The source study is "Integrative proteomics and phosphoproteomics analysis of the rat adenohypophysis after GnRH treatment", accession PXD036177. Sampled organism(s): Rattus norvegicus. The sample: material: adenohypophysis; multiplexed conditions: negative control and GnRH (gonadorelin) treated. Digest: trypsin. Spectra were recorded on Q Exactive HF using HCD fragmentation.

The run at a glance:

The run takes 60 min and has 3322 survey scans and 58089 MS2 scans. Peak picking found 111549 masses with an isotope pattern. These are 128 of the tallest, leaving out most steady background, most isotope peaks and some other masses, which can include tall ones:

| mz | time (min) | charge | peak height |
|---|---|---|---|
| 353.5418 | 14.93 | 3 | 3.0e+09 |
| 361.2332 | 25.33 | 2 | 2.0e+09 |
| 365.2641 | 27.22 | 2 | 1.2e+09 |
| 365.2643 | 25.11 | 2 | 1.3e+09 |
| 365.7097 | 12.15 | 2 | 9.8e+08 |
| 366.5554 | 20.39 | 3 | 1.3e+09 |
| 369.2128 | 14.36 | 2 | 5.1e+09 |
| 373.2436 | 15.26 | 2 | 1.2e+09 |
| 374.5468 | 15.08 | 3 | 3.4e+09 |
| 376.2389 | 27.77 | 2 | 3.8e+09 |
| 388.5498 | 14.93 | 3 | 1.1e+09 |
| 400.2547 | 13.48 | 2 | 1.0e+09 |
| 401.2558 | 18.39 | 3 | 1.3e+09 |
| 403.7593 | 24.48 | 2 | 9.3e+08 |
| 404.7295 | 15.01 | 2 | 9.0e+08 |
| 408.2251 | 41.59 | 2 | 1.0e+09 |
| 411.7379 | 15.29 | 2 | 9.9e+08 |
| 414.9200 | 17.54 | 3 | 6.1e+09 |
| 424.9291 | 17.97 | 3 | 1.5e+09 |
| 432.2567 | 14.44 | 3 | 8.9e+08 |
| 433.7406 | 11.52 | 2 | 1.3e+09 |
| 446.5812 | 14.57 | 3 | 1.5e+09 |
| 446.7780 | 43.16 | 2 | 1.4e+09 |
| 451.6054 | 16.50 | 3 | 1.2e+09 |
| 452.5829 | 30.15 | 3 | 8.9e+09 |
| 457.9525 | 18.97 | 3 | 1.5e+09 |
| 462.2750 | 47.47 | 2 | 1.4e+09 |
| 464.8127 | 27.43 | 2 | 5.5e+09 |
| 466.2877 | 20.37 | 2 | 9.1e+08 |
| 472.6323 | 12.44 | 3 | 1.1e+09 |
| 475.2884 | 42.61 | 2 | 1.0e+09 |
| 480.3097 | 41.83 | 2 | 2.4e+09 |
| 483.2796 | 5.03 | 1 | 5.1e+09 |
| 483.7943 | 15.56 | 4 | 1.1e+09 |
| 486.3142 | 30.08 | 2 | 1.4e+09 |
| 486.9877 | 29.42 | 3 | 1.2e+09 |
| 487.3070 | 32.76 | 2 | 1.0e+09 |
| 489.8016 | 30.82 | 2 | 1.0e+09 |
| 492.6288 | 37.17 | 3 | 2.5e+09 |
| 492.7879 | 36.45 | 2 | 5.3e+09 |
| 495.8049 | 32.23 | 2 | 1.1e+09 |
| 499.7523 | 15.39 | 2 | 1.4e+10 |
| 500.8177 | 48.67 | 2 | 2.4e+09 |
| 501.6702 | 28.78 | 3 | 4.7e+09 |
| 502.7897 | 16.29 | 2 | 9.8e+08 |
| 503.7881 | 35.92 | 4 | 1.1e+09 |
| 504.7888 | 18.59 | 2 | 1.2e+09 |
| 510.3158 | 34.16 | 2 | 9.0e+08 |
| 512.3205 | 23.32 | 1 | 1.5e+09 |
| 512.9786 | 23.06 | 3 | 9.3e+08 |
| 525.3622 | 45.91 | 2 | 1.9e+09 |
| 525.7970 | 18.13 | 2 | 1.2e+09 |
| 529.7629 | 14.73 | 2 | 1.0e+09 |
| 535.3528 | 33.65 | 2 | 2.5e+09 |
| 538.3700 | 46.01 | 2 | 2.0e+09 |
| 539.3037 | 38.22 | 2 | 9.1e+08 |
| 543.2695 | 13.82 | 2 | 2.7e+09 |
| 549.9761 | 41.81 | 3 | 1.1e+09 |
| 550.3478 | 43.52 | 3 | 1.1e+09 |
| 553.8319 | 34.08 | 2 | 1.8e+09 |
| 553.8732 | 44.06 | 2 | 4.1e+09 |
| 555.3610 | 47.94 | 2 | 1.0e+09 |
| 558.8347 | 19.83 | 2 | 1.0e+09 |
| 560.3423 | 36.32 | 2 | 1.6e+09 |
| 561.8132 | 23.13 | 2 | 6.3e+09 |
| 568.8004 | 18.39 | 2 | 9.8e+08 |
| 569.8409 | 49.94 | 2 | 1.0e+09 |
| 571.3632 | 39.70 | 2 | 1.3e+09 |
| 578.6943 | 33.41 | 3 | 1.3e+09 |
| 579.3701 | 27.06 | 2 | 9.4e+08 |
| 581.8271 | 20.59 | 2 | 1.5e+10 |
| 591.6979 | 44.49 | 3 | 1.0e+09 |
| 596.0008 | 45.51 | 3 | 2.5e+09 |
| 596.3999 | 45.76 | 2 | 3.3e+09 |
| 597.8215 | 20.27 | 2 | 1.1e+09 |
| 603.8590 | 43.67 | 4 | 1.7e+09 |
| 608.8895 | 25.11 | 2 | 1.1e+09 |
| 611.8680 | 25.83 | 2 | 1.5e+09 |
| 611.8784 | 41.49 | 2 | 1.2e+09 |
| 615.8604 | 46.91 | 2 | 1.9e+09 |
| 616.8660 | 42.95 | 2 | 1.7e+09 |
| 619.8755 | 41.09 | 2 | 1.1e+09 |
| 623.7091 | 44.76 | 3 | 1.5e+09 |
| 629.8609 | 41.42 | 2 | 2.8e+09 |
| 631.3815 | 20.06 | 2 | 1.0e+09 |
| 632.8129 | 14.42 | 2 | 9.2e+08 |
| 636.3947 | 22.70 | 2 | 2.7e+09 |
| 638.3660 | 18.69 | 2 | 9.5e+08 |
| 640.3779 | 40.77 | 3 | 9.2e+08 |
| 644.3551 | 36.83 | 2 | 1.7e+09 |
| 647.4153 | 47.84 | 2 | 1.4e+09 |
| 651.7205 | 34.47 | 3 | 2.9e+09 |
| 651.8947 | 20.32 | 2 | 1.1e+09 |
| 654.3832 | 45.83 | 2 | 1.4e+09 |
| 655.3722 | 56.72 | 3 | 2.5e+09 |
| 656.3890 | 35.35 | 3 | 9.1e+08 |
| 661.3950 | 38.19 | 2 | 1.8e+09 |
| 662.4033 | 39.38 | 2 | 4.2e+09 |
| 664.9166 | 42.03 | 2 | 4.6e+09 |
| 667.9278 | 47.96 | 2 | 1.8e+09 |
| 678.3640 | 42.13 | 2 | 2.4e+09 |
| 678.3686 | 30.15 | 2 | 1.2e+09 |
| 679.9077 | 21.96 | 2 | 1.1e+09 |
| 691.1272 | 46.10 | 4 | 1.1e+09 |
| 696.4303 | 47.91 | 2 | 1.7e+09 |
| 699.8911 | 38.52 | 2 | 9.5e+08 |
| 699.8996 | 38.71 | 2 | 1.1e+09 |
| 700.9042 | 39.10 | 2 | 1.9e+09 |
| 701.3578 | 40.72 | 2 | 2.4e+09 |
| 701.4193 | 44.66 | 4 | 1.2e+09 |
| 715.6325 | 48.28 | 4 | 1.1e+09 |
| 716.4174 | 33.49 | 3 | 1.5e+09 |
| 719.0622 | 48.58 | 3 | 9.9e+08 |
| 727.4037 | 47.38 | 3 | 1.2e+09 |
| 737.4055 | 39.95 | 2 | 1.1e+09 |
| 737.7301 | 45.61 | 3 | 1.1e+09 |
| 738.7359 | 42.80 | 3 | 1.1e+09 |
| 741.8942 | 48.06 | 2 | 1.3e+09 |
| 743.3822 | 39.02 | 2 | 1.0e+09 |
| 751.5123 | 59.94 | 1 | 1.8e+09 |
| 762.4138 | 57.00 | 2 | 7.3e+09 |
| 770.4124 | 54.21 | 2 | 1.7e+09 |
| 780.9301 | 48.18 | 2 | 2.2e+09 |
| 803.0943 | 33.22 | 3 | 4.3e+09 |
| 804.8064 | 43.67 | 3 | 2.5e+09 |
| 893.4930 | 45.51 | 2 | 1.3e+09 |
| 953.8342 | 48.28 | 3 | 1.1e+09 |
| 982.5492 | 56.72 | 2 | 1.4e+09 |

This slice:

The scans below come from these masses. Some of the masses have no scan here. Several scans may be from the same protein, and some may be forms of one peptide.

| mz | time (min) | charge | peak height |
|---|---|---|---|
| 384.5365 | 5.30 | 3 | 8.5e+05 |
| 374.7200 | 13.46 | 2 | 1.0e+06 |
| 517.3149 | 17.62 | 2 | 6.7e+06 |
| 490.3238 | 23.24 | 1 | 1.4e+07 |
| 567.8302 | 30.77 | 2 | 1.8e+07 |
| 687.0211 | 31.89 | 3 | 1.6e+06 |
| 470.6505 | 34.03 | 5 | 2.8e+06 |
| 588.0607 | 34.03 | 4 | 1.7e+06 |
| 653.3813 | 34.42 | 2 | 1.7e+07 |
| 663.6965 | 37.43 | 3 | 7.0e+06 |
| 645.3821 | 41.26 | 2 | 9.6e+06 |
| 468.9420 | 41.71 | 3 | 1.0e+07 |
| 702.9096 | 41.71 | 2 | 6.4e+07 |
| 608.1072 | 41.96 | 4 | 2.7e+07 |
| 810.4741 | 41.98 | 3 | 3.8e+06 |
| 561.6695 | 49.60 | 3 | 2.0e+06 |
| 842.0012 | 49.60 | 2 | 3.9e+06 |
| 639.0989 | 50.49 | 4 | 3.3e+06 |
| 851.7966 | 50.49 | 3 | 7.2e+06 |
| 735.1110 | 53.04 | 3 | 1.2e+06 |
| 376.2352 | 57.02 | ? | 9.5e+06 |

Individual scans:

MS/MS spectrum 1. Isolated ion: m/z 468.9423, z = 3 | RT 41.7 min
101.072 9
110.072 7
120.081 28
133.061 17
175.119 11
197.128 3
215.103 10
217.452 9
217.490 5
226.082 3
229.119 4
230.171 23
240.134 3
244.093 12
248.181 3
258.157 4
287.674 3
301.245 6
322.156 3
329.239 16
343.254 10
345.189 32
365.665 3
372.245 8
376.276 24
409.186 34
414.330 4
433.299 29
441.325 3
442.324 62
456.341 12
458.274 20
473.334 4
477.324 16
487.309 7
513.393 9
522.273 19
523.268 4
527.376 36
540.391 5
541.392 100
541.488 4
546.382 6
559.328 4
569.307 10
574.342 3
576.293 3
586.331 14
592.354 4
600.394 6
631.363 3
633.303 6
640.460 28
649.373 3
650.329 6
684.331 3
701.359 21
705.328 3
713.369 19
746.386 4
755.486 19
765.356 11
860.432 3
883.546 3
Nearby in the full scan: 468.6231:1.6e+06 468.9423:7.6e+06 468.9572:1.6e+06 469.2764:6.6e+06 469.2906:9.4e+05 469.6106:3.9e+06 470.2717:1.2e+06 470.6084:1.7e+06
Likeliest peptide: (tmt)-VLVVDQLSM(ox)R
Assignment confidence: 0.99
Source protein: Syntaxin-binding protein 1 (Stxbp1, P61765)
Assignments:
| m/z | ion |
|---|---|
| 101.072 | immonium Q |
| 175.119 | y1 |
| 215.103 | int. VD |
| 230.171 | cleaved tag |
| 244.093 | int. DQ |
| 258.157 | y2-CH4SO |
| 301.245 | a1 |
| 322.156 | y2 |
| 329.239 | b1 |
| 345.189 | y3-CH4SO |
| 409.186 | y3 |
| 414.330 | a2 |
| 442.324 | b2 |
| 458.274 | y4-CH4SO |
| 513.393 | a3 |
| 522.273 | y4 |
| 541.392 | b3 |
| 586.331 | y5-CH4SO |
| 633.303 | y5-NH3 |
| 640.460 | b4 |
| 650.329 | y5 |
| 701.359 | y6-CH4SO |
| 755.486 | b5 |
| 765.356 | y6 |
| 883.546 | b6 |

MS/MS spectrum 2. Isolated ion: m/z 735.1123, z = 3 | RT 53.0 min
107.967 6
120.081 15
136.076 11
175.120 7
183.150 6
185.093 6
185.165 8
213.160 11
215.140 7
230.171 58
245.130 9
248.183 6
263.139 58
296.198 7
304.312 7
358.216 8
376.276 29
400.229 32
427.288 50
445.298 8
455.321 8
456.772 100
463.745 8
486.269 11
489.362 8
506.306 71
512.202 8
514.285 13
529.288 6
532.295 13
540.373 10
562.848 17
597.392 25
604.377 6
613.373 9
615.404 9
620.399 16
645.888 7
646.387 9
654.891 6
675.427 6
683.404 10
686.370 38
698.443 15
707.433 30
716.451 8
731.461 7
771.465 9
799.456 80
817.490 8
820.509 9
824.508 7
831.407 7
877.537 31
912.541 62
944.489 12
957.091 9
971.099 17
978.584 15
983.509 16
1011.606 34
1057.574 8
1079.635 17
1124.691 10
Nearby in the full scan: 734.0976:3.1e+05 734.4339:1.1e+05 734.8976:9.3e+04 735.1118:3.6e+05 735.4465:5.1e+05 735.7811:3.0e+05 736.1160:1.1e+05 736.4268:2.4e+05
Likeliest peptide: (tmt)-GASSPGILVLTTGLSK(tmt)PF
Assignment confidence: 0.99
Source protein: Rho guanine nucleotide exchange factor 7 (Arhgef7, O55043)
Assignments:
| m/z | ion |
|---|---|
| 120.081 | immonium F |
| 230.171 | cleaved tag |
| 245.130 | y2-H2O |
| 263.139 | y2 |
| 514.285 | b4-H2O |
| 532.295 | b4 |
| 615.404 | int. GLSK(tmt) |
| 620.399 | y3 |
| 686.370 | b6 |
| 707.433 | y4 |
| 799.456 | b7 |
| 820.509 | y5 |
| 877.537 | y6 |
| 912.541 | b8 |
| 971.099 | b16++ |
| 978.584 | y7 |
| 1011.606 | b9 |
| 1079.635 | y8 |
| 1124.691 | b10 |

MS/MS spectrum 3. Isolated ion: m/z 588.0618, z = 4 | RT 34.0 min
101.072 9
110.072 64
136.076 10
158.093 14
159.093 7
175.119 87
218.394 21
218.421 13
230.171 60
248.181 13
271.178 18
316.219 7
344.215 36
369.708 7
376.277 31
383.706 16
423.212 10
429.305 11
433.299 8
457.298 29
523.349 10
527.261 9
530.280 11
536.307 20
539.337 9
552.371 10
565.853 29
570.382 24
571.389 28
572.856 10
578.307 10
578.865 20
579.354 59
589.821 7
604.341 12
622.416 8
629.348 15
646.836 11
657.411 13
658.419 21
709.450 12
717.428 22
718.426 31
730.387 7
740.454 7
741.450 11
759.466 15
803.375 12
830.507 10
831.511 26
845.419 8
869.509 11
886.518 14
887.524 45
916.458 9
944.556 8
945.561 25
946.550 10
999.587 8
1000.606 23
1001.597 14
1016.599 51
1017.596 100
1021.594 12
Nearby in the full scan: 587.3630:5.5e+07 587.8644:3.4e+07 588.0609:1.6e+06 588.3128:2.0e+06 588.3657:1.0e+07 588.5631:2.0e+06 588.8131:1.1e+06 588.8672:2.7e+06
Likeliest peptide: (tmt)-DGQVHLFEHVLN(deam)GHC(cam)K(tmt)
Assignment confidence: 0.90
Source protein: WD repeat-containing protein 43 (Wdr43, G3V920)
Assignments:
| m/z | ion |
|---|---|
| 101.072 | immonium Q |
| 110.072 | immonium H |
| 230.171 | cleaved tag |
| 376.277 | y1 |
| 383.706 | b5++ |
| 423.212 | y5++ |
| 530.280 | b3 |
| 536.307 | y2 |
| 578.307 | b8++ |
| 629.348 | b4 |
| 646.836 | b9++ |
| 730.387 | y4 |
| 845.419 | y5 |

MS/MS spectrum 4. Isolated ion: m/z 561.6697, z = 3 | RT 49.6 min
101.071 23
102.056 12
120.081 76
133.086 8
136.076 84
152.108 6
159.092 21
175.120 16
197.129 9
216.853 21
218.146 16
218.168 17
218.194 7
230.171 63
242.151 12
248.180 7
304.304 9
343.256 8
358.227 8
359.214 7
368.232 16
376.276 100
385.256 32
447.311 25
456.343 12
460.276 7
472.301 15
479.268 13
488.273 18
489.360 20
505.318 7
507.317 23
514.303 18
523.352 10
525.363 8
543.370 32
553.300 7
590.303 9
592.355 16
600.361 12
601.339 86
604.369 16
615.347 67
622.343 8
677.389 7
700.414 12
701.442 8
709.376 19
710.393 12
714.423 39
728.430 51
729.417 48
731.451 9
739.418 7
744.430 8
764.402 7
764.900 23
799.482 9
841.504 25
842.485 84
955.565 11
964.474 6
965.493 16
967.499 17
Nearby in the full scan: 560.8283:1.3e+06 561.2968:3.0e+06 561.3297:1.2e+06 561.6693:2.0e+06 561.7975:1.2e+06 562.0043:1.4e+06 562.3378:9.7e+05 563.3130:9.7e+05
Likeliest peptide: (tmt)-ELELQILTEPIR
Assignment confidence: 0.99
Source protein: Rho guanine nucleotide exchange factor 7 (Arhgef7, O55043)
Assignments:
| m/z | ion |
|---|---|
| 101.071 | immonium Q |
| 102.056 | immonium E |
| 175.120 | y1 |
| 230.171 | cleaved tag |
| 359.214 | b1 |
| 368.232 | y3-NH3 |
| 385.256 | y3 |
| 472.301 | b2 |
| 514.303 | y4 |
| 601.339 | b3 |
| 615.347 | y5 |
| 714.423 | b4 |
| 728.430 | y6 |
| 841.504 | y7 |
| 842.485 | b5 |
| 955.565 | b6 |

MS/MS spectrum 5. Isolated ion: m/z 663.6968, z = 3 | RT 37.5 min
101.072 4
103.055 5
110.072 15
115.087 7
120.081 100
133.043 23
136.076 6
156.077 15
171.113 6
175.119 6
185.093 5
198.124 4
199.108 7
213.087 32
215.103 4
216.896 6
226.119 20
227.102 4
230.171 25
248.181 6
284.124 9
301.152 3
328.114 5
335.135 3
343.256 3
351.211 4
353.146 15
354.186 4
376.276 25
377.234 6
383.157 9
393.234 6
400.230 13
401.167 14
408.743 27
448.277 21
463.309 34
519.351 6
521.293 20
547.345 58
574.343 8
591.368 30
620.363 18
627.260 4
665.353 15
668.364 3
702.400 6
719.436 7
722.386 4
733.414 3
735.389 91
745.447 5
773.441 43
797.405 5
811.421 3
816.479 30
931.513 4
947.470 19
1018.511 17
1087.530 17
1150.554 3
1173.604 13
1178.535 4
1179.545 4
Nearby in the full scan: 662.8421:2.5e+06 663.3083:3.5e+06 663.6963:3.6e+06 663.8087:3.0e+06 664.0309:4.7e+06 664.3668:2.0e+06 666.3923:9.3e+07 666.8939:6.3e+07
Likeliest peptide: (tmt)-FAVPEPTSDPQQSK(tmt)
Assignment confidence: 0.99
Source protein: WD repeat domain 36 (Wdr36, F1MA04)
Assignments:
| m/z | ion |
|---|---|
| 101.072 | immonium Q |
| 120.081 | immonium F |
| 171.113 | int. AV |
| 185.093 | int. DP-CO |
| 198.124 | int. PQ-CO |
| 199.108 | int. PT |
| 213.087 | int. DP |
| 226.119 | int. PQ |
| 227.102 | int. PE |
| 230.171 | cleaved tag |
| 351.211 | y4-H2O++ |
| 376.276 | y1 |
| 400.230 | y5-NH3++ |
| 401.167 | int. PTSD |
| 408.743 | y5++ |
| 448.277 | b2 |
| 463.309 | y2 |
| 519.351 | a3 |
| 547.345 | b3 |
| 574.343 | y3-NH3 |
| 591.368 | y3 |
| 627.260 | int. PEPTSD |
| 702.400 | y4-NH3 |
| 745.447 | a5 |
| 773.441 | b5 |
| 816.479 | y5 |
| 931.513 | y6 |
| 1173.604 | b9 |

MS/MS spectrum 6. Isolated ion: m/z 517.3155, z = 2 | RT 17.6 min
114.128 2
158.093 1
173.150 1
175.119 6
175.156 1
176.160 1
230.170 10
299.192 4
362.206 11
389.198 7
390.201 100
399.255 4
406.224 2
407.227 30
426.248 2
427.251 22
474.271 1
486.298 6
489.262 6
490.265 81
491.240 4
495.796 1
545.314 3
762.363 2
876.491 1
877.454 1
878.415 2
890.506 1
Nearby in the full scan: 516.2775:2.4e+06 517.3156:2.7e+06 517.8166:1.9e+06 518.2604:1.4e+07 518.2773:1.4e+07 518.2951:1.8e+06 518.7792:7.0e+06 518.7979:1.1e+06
Likeliest peptide: (tmt)-STQITVR
Assignment confidence: 0.60
Source protein: Eukaryotic translation initiation factor 2-alpha kinase 3 (Eif2ak3, Q9Z1Z1), if the peptide is right
Assignments:
| m/z | ion |
|---|---|
| 158.093 | y1-NH3 |
| 175.119 | y1 |
| 230.170 | cleaved tag |

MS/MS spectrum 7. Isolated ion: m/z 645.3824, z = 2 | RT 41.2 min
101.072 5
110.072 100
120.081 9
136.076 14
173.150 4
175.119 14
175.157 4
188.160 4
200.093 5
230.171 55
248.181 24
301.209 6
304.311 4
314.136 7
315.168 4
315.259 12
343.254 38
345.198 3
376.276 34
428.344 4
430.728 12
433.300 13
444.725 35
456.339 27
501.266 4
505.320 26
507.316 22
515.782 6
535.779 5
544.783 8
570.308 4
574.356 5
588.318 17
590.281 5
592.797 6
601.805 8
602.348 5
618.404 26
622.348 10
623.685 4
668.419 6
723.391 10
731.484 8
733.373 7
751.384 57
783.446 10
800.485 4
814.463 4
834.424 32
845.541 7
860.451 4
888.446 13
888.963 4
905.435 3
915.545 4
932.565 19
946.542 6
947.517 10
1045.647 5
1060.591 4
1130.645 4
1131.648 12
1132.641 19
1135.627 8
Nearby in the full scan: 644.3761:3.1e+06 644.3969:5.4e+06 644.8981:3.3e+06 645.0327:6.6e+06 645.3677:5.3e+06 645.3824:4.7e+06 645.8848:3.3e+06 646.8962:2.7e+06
Likeliest peptide: (tmt)-LLPDDMK(tmt)
Assignment confidence: 0.99
Source protein: Long-chain-fatty-acid--CoA ligase 5 (Acsl5, O88813)
Assignments:
| m/z | ion |
|---|---|
| 230.171 | cleaved tag |
| 315.259 | a1 |
| 343.254 | b1 |
| 376.276 | y1 |
| 428.344 | a2 |
| 456.339 | b2 |
| 507.316 | y2 |
| 622.348 | y3 |
| 668.419 | b4 |
| 783.446 | b5 |
| 834.424 | y5 |

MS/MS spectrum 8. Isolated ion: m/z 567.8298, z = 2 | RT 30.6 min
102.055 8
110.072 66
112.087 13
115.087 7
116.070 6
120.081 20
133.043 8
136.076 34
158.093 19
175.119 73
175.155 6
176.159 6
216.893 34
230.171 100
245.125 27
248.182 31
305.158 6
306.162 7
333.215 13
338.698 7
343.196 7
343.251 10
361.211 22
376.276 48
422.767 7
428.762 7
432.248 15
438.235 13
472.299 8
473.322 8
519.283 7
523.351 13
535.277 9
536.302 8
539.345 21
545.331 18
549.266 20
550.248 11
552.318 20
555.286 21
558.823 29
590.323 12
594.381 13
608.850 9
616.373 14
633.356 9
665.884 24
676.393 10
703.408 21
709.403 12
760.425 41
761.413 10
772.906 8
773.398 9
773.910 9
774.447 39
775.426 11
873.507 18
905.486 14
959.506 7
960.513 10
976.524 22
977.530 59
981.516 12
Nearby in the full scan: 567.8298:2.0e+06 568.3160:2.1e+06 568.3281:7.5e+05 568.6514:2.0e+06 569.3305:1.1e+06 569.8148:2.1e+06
Likeliest peptide: (tmt)-MALASGISR
Assignment confidence: 0.90
Lower-ranked matches: (tmt)-MLAAGSISR [0.10]
Source protein: RNA 3'-terminal phosphate cyclase (Rtca, A0A8I6AF49)
Assignments (top candidate):
| m/z | ion |
|---|---|
| 112.087 | immonium R-NH3 |
| 158.093 | y1-NH3 |
| 175.119 | y1 |
| 230.171 | cleaved tag |
| 245.125 | y2-NH3 |
| 333.215 | a1 |
| 343.196 | int. ALAS |
| 361.211 | b1 |
| 432.248 | b2 |
| 519.283 | y5 |
| 545.331 | b3 |
| 558.823 | p-H2O++ |
| 590.323 | y6 |
| 616.373 | b4 |
| 703.408 | b5 |
| 760.425 | b6 |
| 774.447 | y8 |
| 873.507 | b7 |

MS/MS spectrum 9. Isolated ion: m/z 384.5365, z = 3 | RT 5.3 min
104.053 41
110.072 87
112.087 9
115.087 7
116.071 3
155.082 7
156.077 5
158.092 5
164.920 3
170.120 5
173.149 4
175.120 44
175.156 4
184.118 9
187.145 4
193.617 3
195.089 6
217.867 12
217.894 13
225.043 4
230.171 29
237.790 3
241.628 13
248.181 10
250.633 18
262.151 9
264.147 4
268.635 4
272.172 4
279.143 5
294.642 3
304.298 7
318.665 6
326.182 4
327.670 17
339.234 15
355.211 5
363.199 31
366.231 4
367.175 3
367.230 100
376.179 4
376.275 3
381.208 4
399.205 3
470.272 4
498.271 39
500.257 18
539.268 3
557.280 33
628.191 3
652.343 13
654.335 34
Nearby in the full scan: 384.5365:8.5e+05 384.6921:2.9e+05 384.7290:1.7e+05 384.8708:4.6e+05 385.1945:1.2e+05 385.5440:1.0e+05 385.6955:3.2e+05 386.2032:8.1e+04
Likeliest peptide: (tmt)-HMPGHTSR
Assignment confidence: 0.99
Source protein: General transcription factor IIH subunit 2 (Gtf2h2, A0JN27)
Assignments:
| m/z | ion |
|---|---|
| 104.053 | immonium M |
| 110.072 | immonium H |
| 112.087 | immonium R-NH3 |
| 155.082 | int. PG |
| 158.092 | y1-NH3 |
| 175.120 | y1 |
| 184.118 | b1++ |
| 195.089 | int. GH |
| 230.171 | cleaved tag |
| 241.628 | y4-H2O++ |
| 250.633 | y4++ |
| 262.151 | y2 |
| 279.143 | y5++ |
| 318.665 | y6-H2O++ |
| 327.670 | y6++ |
| 339.234 | a1 |
| 363.199 | y3 |
| 367.230 | b1 |
| 470.272 | a2 |
| 498.271 | b2 |
| 500.257 | y4 |
| 539.268 | y5-H2O |
| 557.280 | y5 |
| 652.343 | b4 |
| 654.335 | y6 |

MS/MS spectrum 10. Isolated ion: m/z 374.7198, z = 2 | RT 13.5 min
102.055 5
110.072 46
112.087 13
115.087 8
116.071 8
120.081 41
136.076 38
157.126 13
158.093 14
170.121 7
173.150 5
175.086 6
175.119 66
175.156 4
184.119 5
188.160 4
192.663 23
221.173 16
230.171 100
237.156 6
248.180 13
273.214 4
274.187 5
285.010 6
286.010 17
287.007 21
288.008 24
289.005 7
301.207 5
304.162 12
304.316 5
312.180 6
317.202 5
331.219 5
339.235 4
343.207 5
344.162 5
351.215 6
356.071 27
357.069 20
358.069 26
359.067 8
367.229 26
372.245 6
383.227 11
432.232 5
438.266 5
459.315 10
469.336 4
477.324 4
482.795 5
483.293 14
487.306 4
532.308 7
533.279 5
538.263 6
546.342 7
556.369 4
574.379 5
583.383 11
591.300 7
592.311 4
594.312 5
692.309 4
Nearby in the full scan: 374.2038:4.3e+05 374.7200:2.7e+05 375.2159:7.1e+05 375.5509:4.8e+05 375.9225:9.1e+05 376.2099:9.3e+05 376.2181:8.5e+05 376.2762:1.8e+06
Likeliest peptide: none found

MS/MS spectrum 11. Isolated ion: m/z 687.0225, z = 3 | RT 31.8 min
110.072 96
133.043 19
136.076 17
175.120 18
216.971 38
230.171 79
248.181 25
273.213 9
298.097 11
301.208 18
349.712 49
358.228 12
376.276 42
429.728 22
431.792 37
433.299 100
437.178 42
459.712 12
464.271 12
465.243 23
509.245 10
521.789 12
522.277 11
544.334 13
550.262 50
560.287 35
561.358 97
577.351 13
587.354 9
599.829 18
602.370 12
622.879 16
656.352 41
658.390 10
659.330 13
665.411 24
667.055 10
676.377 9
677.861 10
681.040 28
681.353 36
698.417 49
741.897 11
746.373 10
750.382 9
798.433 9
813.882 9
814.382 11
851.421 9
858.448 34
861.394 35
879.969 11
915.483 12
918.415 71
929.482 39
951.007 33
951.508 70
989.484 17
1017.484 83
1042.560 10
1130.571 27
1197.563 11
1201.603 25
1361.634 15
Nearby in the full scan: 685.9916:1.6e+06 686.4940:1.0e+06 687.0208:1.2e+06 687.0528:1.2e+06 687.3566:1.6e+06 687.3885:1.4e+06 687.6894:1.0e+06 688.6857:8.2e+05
Likeliest peptide: (tmt)-QSDWDGVIAC(cam)HQGK(tmt)
Assignment confidence: 0.99
Source protein: WD repeat domain 36 (Wdr36, F1MA04)
Assignments:
| m/z | ion |
|---|---|
| 110.072 | immonium H |
| 133.043 | immonium C(cam) |
| 230.171 | cleaved tag |
| 298.097 | int. C(cam)H |
| 349.712 | y4++ |
| 358.228 | b1 |
| 376.276 | y1 |
| 429.728 | y5++ |
| 433.299 | y2 |
| 465.243 | y6++ |
| 521.789 | y7++ |
| 544.334 | y3-NH3 |
| 560.287 | b3 |
| 561.358 | y3 |
| 599.829 | y9++ |
| 681.353 | p-NH3+++ |
| 698.417 | y4 |
| 746.373 | b4 |
| 750.382 | y11++ |
| 813.882 | b12++ |
| 814.382 | b12++ iso1 |
| 851.421 | y13++ |
| 858.448 | y5 |
| 861.394 | b5 |
| 918.415 | b6 |
| 929.482 | y6 |
| 989.484 | a7 |
| 1017.484 | b7 |
| 1042.560 | y7 |
| 1130.571 | b8 |
| 1201.603 | b9 |
| 1361.634 | b10 |

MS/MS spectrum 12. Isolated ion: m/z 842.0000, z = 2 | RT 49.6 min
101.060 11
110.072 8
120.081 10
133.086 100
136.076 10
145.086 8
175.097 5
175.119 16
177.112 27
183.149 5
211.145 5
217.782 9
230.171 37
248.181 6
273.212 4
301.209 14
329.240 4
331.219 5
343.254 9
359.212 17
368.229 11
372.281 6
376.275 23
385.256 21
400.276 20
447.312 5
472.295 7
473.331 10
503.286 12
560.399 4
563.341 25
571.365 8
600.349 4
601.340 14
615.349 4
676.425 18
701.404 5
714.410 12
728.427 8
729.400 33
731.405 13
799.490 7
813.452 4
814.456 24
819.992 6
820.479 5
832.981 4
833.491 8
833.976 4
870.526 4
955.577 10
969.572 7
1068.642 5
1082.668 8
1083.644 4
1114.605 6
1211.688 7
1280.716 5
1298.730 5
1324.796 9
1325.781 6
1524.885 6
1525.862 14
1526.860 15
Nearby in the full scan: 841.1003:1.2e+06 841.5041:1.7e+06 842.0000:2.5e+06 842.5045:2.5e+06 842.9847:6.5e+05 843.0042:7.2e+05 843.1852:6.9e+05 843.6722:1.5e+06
Same neutral mass as scan 4, in a different charge state and at about the same time. Shared peaks include scan 4's b2, b3, b4, b6, y1, y3, y5 and y6.
Likeliest peptide: (tmt)-ELELQILTEPIR
Assignment confidence: 0.99
Source protein: Rho guanine nucleotide exchange factor 7 (Arhgef7, O55043)
Assignments:
| m/z | ion |
|---|---|
| 175.119 | y1 |
| 230.171 | cleaved tag |
| 331.219 | a1 |
| 359.212 | b1 |
| 368.229 | y3-NH3 |
| 385.256 | y3 |
| 472.295 | b2 |
| 601.340 | b3 |
| 615.349 | y5 |
| 714.410 | b4 |
| 728.427 | y6 |
| 832.981 | p-H2O++ |
| 833.491 | p-NH3++ |
| 955.577 | b6 |
| 969.572 | y8 |
| 1068.642 | b7 |
| 1082.668 | y9 |
| 1211.688 | y10 |
| 1280.716 | b9-H2O |
| 1298.730 | b9 |
| 1324.796 | y11 |

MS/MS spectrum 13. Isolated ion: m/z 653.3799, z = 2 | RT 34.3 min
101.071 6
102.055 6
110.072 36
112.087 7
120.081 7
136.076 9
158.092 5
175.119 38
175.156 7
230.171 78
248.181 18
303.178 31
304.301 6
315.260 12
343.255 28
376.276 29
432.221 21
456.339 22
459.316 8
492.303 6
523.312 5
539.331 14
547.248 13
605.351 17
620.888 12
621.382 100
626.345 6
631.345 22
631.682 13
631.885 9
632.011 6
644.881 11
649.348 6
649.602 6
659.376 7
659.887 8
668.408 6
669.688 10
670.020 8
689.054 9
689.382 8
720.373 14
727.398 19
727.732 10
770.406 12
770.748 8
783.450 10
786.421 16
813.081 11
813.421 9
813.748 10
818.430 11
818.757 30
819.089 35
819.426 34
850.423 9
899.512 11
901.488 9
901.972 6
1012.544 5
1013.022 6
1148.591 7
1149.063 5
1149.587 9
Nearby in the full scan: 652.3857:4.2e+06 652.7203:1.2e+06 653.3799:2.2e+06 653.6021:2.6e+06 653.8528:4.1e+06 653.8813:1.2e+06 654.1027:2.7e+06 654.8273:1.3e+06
Against scan 7, the neutral mass is about 16.00 Da heavier. The peaks in common include that scan's b1, b2, b5 and y1. Shifted by that mass: that scan's y2 to 523.312, y5 to 850.423.
Likeliest peptide: (tmt)-LLPDDM(ox)K(tmt)
Assignment confidence: 0.90
Source protein: Long-chain-fatty-acid--CoA ligase 5 (Acsl5, O88813)
Assignments:
| m/z | ion |
|---|---|
| 230.171 | cleaved tag |
| 315.260 | a1 |
| 343.255 | b1 |
| 376.276 | y1 |
| 456.339 | b2 |
| 459.316 | y2-CH4SO |
| 523.312 | y2 |
| 621.382 | p-CH4SO++ |
| 783.450 | b5 |
| 786.421 | y5-CH4SO |
| 850.423 | y5 |
| 899.512 | y6-CH4SO |

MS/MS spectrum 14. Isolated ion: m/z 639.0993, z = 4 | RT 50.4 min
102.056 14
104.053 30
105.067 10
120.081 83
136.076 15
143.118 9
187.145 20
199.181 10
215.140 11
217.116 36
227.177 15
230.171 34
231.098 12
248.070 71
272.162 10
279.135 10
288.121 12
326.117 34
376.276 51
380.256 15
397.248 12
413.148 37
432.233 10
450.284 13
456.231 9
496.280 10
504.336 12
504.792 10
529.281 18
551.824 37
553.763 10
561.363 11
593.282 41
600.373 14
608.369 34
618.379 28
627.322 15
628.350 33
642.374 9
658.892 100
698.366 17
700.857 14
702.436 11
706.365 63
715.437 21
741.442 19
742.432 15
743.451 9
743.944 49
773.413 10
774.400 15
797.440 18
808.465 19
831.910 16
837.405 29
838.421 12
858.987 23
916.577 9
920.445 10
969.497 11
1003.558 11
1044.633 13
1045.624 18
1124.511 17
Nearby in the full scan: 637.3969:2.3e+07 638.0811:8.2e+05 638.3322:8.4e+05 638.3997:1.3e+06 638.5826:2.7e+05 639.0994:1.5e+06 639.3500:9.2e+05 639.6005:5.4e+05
Likeliest peptide: (tmt)-M(ox)TDIMTEGITIVEDINK(tmt)R
Assignment confidence: 0.99
Source protein: Syntaxin-binding protein 1 (Stxbp1, P61765)
Assignments:
| m/z | ion |
|---|---|
| 102.056 | immonium E |
| 104.053 | immonium M |
| 230.171 | cleaved tag |
| 272.162 | int. GIT |
| 288.121 | int. TEG |
| 380.256 | y4++ |
| 529.281 | b3-CH4SO |
| 551.824 | y7++ |
| 593.282 | b3 |
| 608.369 | y8++ |
| 658.892 | y9++ |
| 706.365 | b4 |
| 715.437 | y10++ |
| 743.944 | y11++ |
| 773.413 | b5-CH4SO |
| 808.465 | y12++ |
| 837.405 | b5 |
| 858.987 | y13++ |
| 920.445 | b6-H2O |
| 1124.511 | b8 |

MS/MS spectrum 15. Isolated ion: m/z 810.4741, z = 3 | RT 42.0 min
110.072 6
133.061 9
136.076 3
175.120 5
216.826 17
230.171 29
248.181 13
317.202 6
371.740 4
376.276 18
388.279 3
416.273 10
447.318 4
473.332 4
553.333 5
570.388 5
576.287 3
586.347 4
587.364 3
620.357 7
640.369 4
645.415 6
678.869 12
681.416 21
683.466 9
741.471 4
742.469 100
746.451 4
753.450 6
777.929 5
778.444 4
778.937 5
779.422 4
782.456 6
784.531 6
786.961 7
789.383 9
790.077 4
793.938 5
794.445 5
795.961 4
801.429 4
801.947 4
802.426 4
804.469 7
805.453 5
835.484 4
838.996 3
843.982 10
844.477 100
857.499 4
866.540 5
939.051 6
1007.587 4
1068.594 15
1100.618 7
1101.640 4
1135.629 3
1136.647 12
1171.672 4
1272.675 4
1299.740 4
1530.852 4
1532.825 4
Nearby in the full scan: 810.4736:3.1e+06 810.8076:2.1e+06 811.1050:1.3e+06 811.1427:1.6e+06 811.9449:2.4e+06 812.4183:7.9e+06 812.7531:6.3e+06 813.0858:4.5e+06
Likeliest peptide: (tmt)-SVHSLISDFK(tmt)DPPTAK(tmt)
Assignment confidence: 0.99
Source protein: Syntaxin-binding protein 1 (Stxbp1, P61765)
Assignments:
| m/z | ion |
|---|---|
| 110.072 | immonium H |
| 230.171 | cleaved tag |
| 317.202 | b1 |
| 371.740 | y5++ |
| 376.276 | y1 |
| 388.279 | a2 |
| 416.273 | b2 |
| 447.318 | y2 |
| 553.333 | b3 |
| 640.369 | b4 |
| 645.415 | y4 |
| 681.416 | y8++ |
| 742.469 | y5 |
| 753.450 | b5 |
| 778.444 | b10-NH3++ |
| 782.456 | y10++ |
| 786.961 | b10++ |
| 804.469 | p-H2O+++ |
| 835.484 | b11-H2O++ |
| 838.996 | y11++ |
| 844.477 | b11++ |
| 857.499 | y6 |
| 866.540 | b6 |
| 939.051 | y13++ |
| 1007.587 | y14++ |
| 1068.594 | b8 |

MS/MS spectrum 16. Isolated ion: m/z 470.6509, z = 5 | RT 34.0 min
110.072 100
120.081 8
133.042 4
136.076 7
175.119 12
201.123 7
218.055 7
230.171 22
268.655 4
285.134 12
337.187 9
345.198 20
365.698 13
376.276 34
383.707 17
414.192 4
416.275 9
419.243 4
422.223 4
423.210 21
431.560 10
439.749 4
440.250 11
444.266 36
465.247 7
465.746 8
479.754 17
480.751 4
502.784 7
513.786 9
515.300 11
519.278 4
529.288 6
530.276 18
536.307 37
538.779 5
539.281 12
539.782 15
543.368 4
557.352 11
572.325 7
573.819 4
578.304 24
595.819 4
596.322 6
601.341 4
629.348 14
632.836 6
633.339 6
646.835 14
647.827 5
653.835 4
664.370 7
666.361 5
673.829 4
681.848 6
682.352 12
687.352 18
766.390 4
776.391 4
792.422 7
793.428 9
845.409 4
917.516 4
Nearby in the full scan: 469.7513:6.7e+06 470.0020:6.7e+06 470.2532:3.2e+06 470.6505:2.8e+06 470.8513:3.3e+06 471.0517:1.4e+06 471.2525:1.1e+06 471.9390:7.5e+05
The same neutral mass as scan 3, in a different charge state and at about the same time. Shared peaks include scan 3's b4, b5++, b8++, b9++, y1, y2, y5 and y5++.
Likeliest peptide: (tmt)-DGQVHLFEHVLN(deam)GHC(cam)K(tmt)
Assignment confidence: 0.99
Source protein: WD repeat-containing protein 43 (Wdr43, G3V920)
Assignments:
| m/z | ion |
|---|---|
| 110.072 | immonium H |
| 120.081 | immonium F |
| 133.042 | immonium C(cam) |
| 230.171 | cleaved tag |
| 268.655 | y2++ |
| 337.187 | y3++ |
| 345.198 | b1 |
| 365.698 | y4++ |
| 376.276 | y1 |
| 383.707 | b5++ |
| 423.210 | y5++ |
| 431.560 | b9+++ |
| 440.250 | b6++ |
| 465.247 | int. HVLN(deam) |
| 479.754 | y6++ |
| 513.786 | b7++ |
| 519.278 | y2-NH3 |
| 529.288 | y7++ |
| 530.276 | b3 |
| 536.307 | y2 |
| 578.304 | b8++ |
| 629.348 | b4 |
| 646.835 | b9++ |
| 653.835 | y9-NH3++ |
| 792.422 | y11++ |
| 845.409 | y5 |

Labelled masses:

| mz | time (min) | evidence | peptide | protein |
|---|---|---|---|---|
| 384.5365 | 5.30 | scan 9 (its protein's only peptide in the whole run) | (tmt)-HMPGHTSR | Gtf2h2 (rests on one peptide) |
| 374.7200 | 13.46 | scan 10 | no label | - |
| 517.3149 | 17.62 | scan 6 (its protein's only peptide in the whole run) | (tmt)-STQITVR (uncertain) | Eif2ak3, if the peptide is right (rests on one peptide) |
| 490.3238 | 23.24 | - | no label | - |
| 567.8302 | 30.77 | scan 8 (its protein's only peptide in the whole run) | (tmt)-MALASGISR | Rtca (rests on one peptide) |
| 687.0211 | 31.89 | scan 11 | (tmt)-QSDWDGVIAC(cam)HQGK(tmt) | Wdr36 |
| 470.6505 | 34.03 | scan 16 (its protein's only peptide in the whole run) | (tmt)-DGQVHLFEHVLN(deam)GHC(cam)K(tmt) | Wdr43 (rests on one peptide) |
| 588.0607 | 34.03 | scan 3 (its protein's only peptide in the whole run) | (tmt)-DGQVHLFEHVLN(deam)GHC(cam)K(tmt) | Wdr43 (rests on one peptide) |
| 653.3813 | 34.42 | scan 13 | (tmt)-LLPDDM(ox)K(tmt) | Acsl5 |
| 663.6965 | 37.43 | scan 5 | (tmt)-FAVPEPTSDPQQSK(tmt) | Wdr36 |
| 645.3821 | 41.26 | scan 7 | (tmt)-LLPDDMK(tmt) | Acsl5 |
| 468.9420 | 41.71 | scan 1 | (tmt)-VLVVDQLSM(ox)R | Stxbp1 |
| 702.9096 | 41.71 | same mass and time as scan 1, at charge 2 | (tmt)-VLVVDQLSM(ox)R | Stxbp1 |
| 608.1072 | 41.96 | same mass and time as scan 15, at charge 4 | (tmt)-SVHSLISDFK(tmt)DPPTAK(tmt) | Stxbp1 |
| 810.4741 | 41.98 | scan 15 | (tmt)-SVHSLISDFK(tmt)DPPTAK(tmt) | Stxbp1 |
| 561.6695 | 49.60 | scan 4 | (tmt)-ELELQILTEPIR | Arhgef7 |
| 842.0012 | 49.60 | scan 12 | (tmt)-ELELQILTEPIR | Arhgef7 |
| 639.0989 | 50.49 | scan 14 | (tmt)-M(ox)TDIMTEGITIVEDINK(tmt)R | Stxbp1 |
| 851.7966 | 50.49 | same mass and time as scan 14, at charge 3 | (tmt)-M(ox)TDIMTEGITIVEDINK(tmt)R | Stxbp1 |
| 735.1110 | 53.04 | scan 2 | (tmt)-GASSPGILVLTTGLSK(tmt)PF | Arhgef7 |
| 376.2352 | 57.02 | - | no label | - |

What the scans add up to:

- Scans 1, 14 and 15: 3 peptides of Syntaxin-binding protein 1 (Stxbp1, P61765). These scans cover residues 30-39, 47-64 and 83-98 of its 594 residues.
- Scans 2, 4 and 12: 2 peptides of Rho guanine nucleotide exchange factor 7 (Arhgef7, O55043). These scans cover residues 212-229 and 278-289 of its 646 residues.
- Scans 5 and 11: 2 peptides of WD repeat domain 36 (Wdr36, F1MA04). These scans cover residues 401-414 and 748-761 of its 898 residues.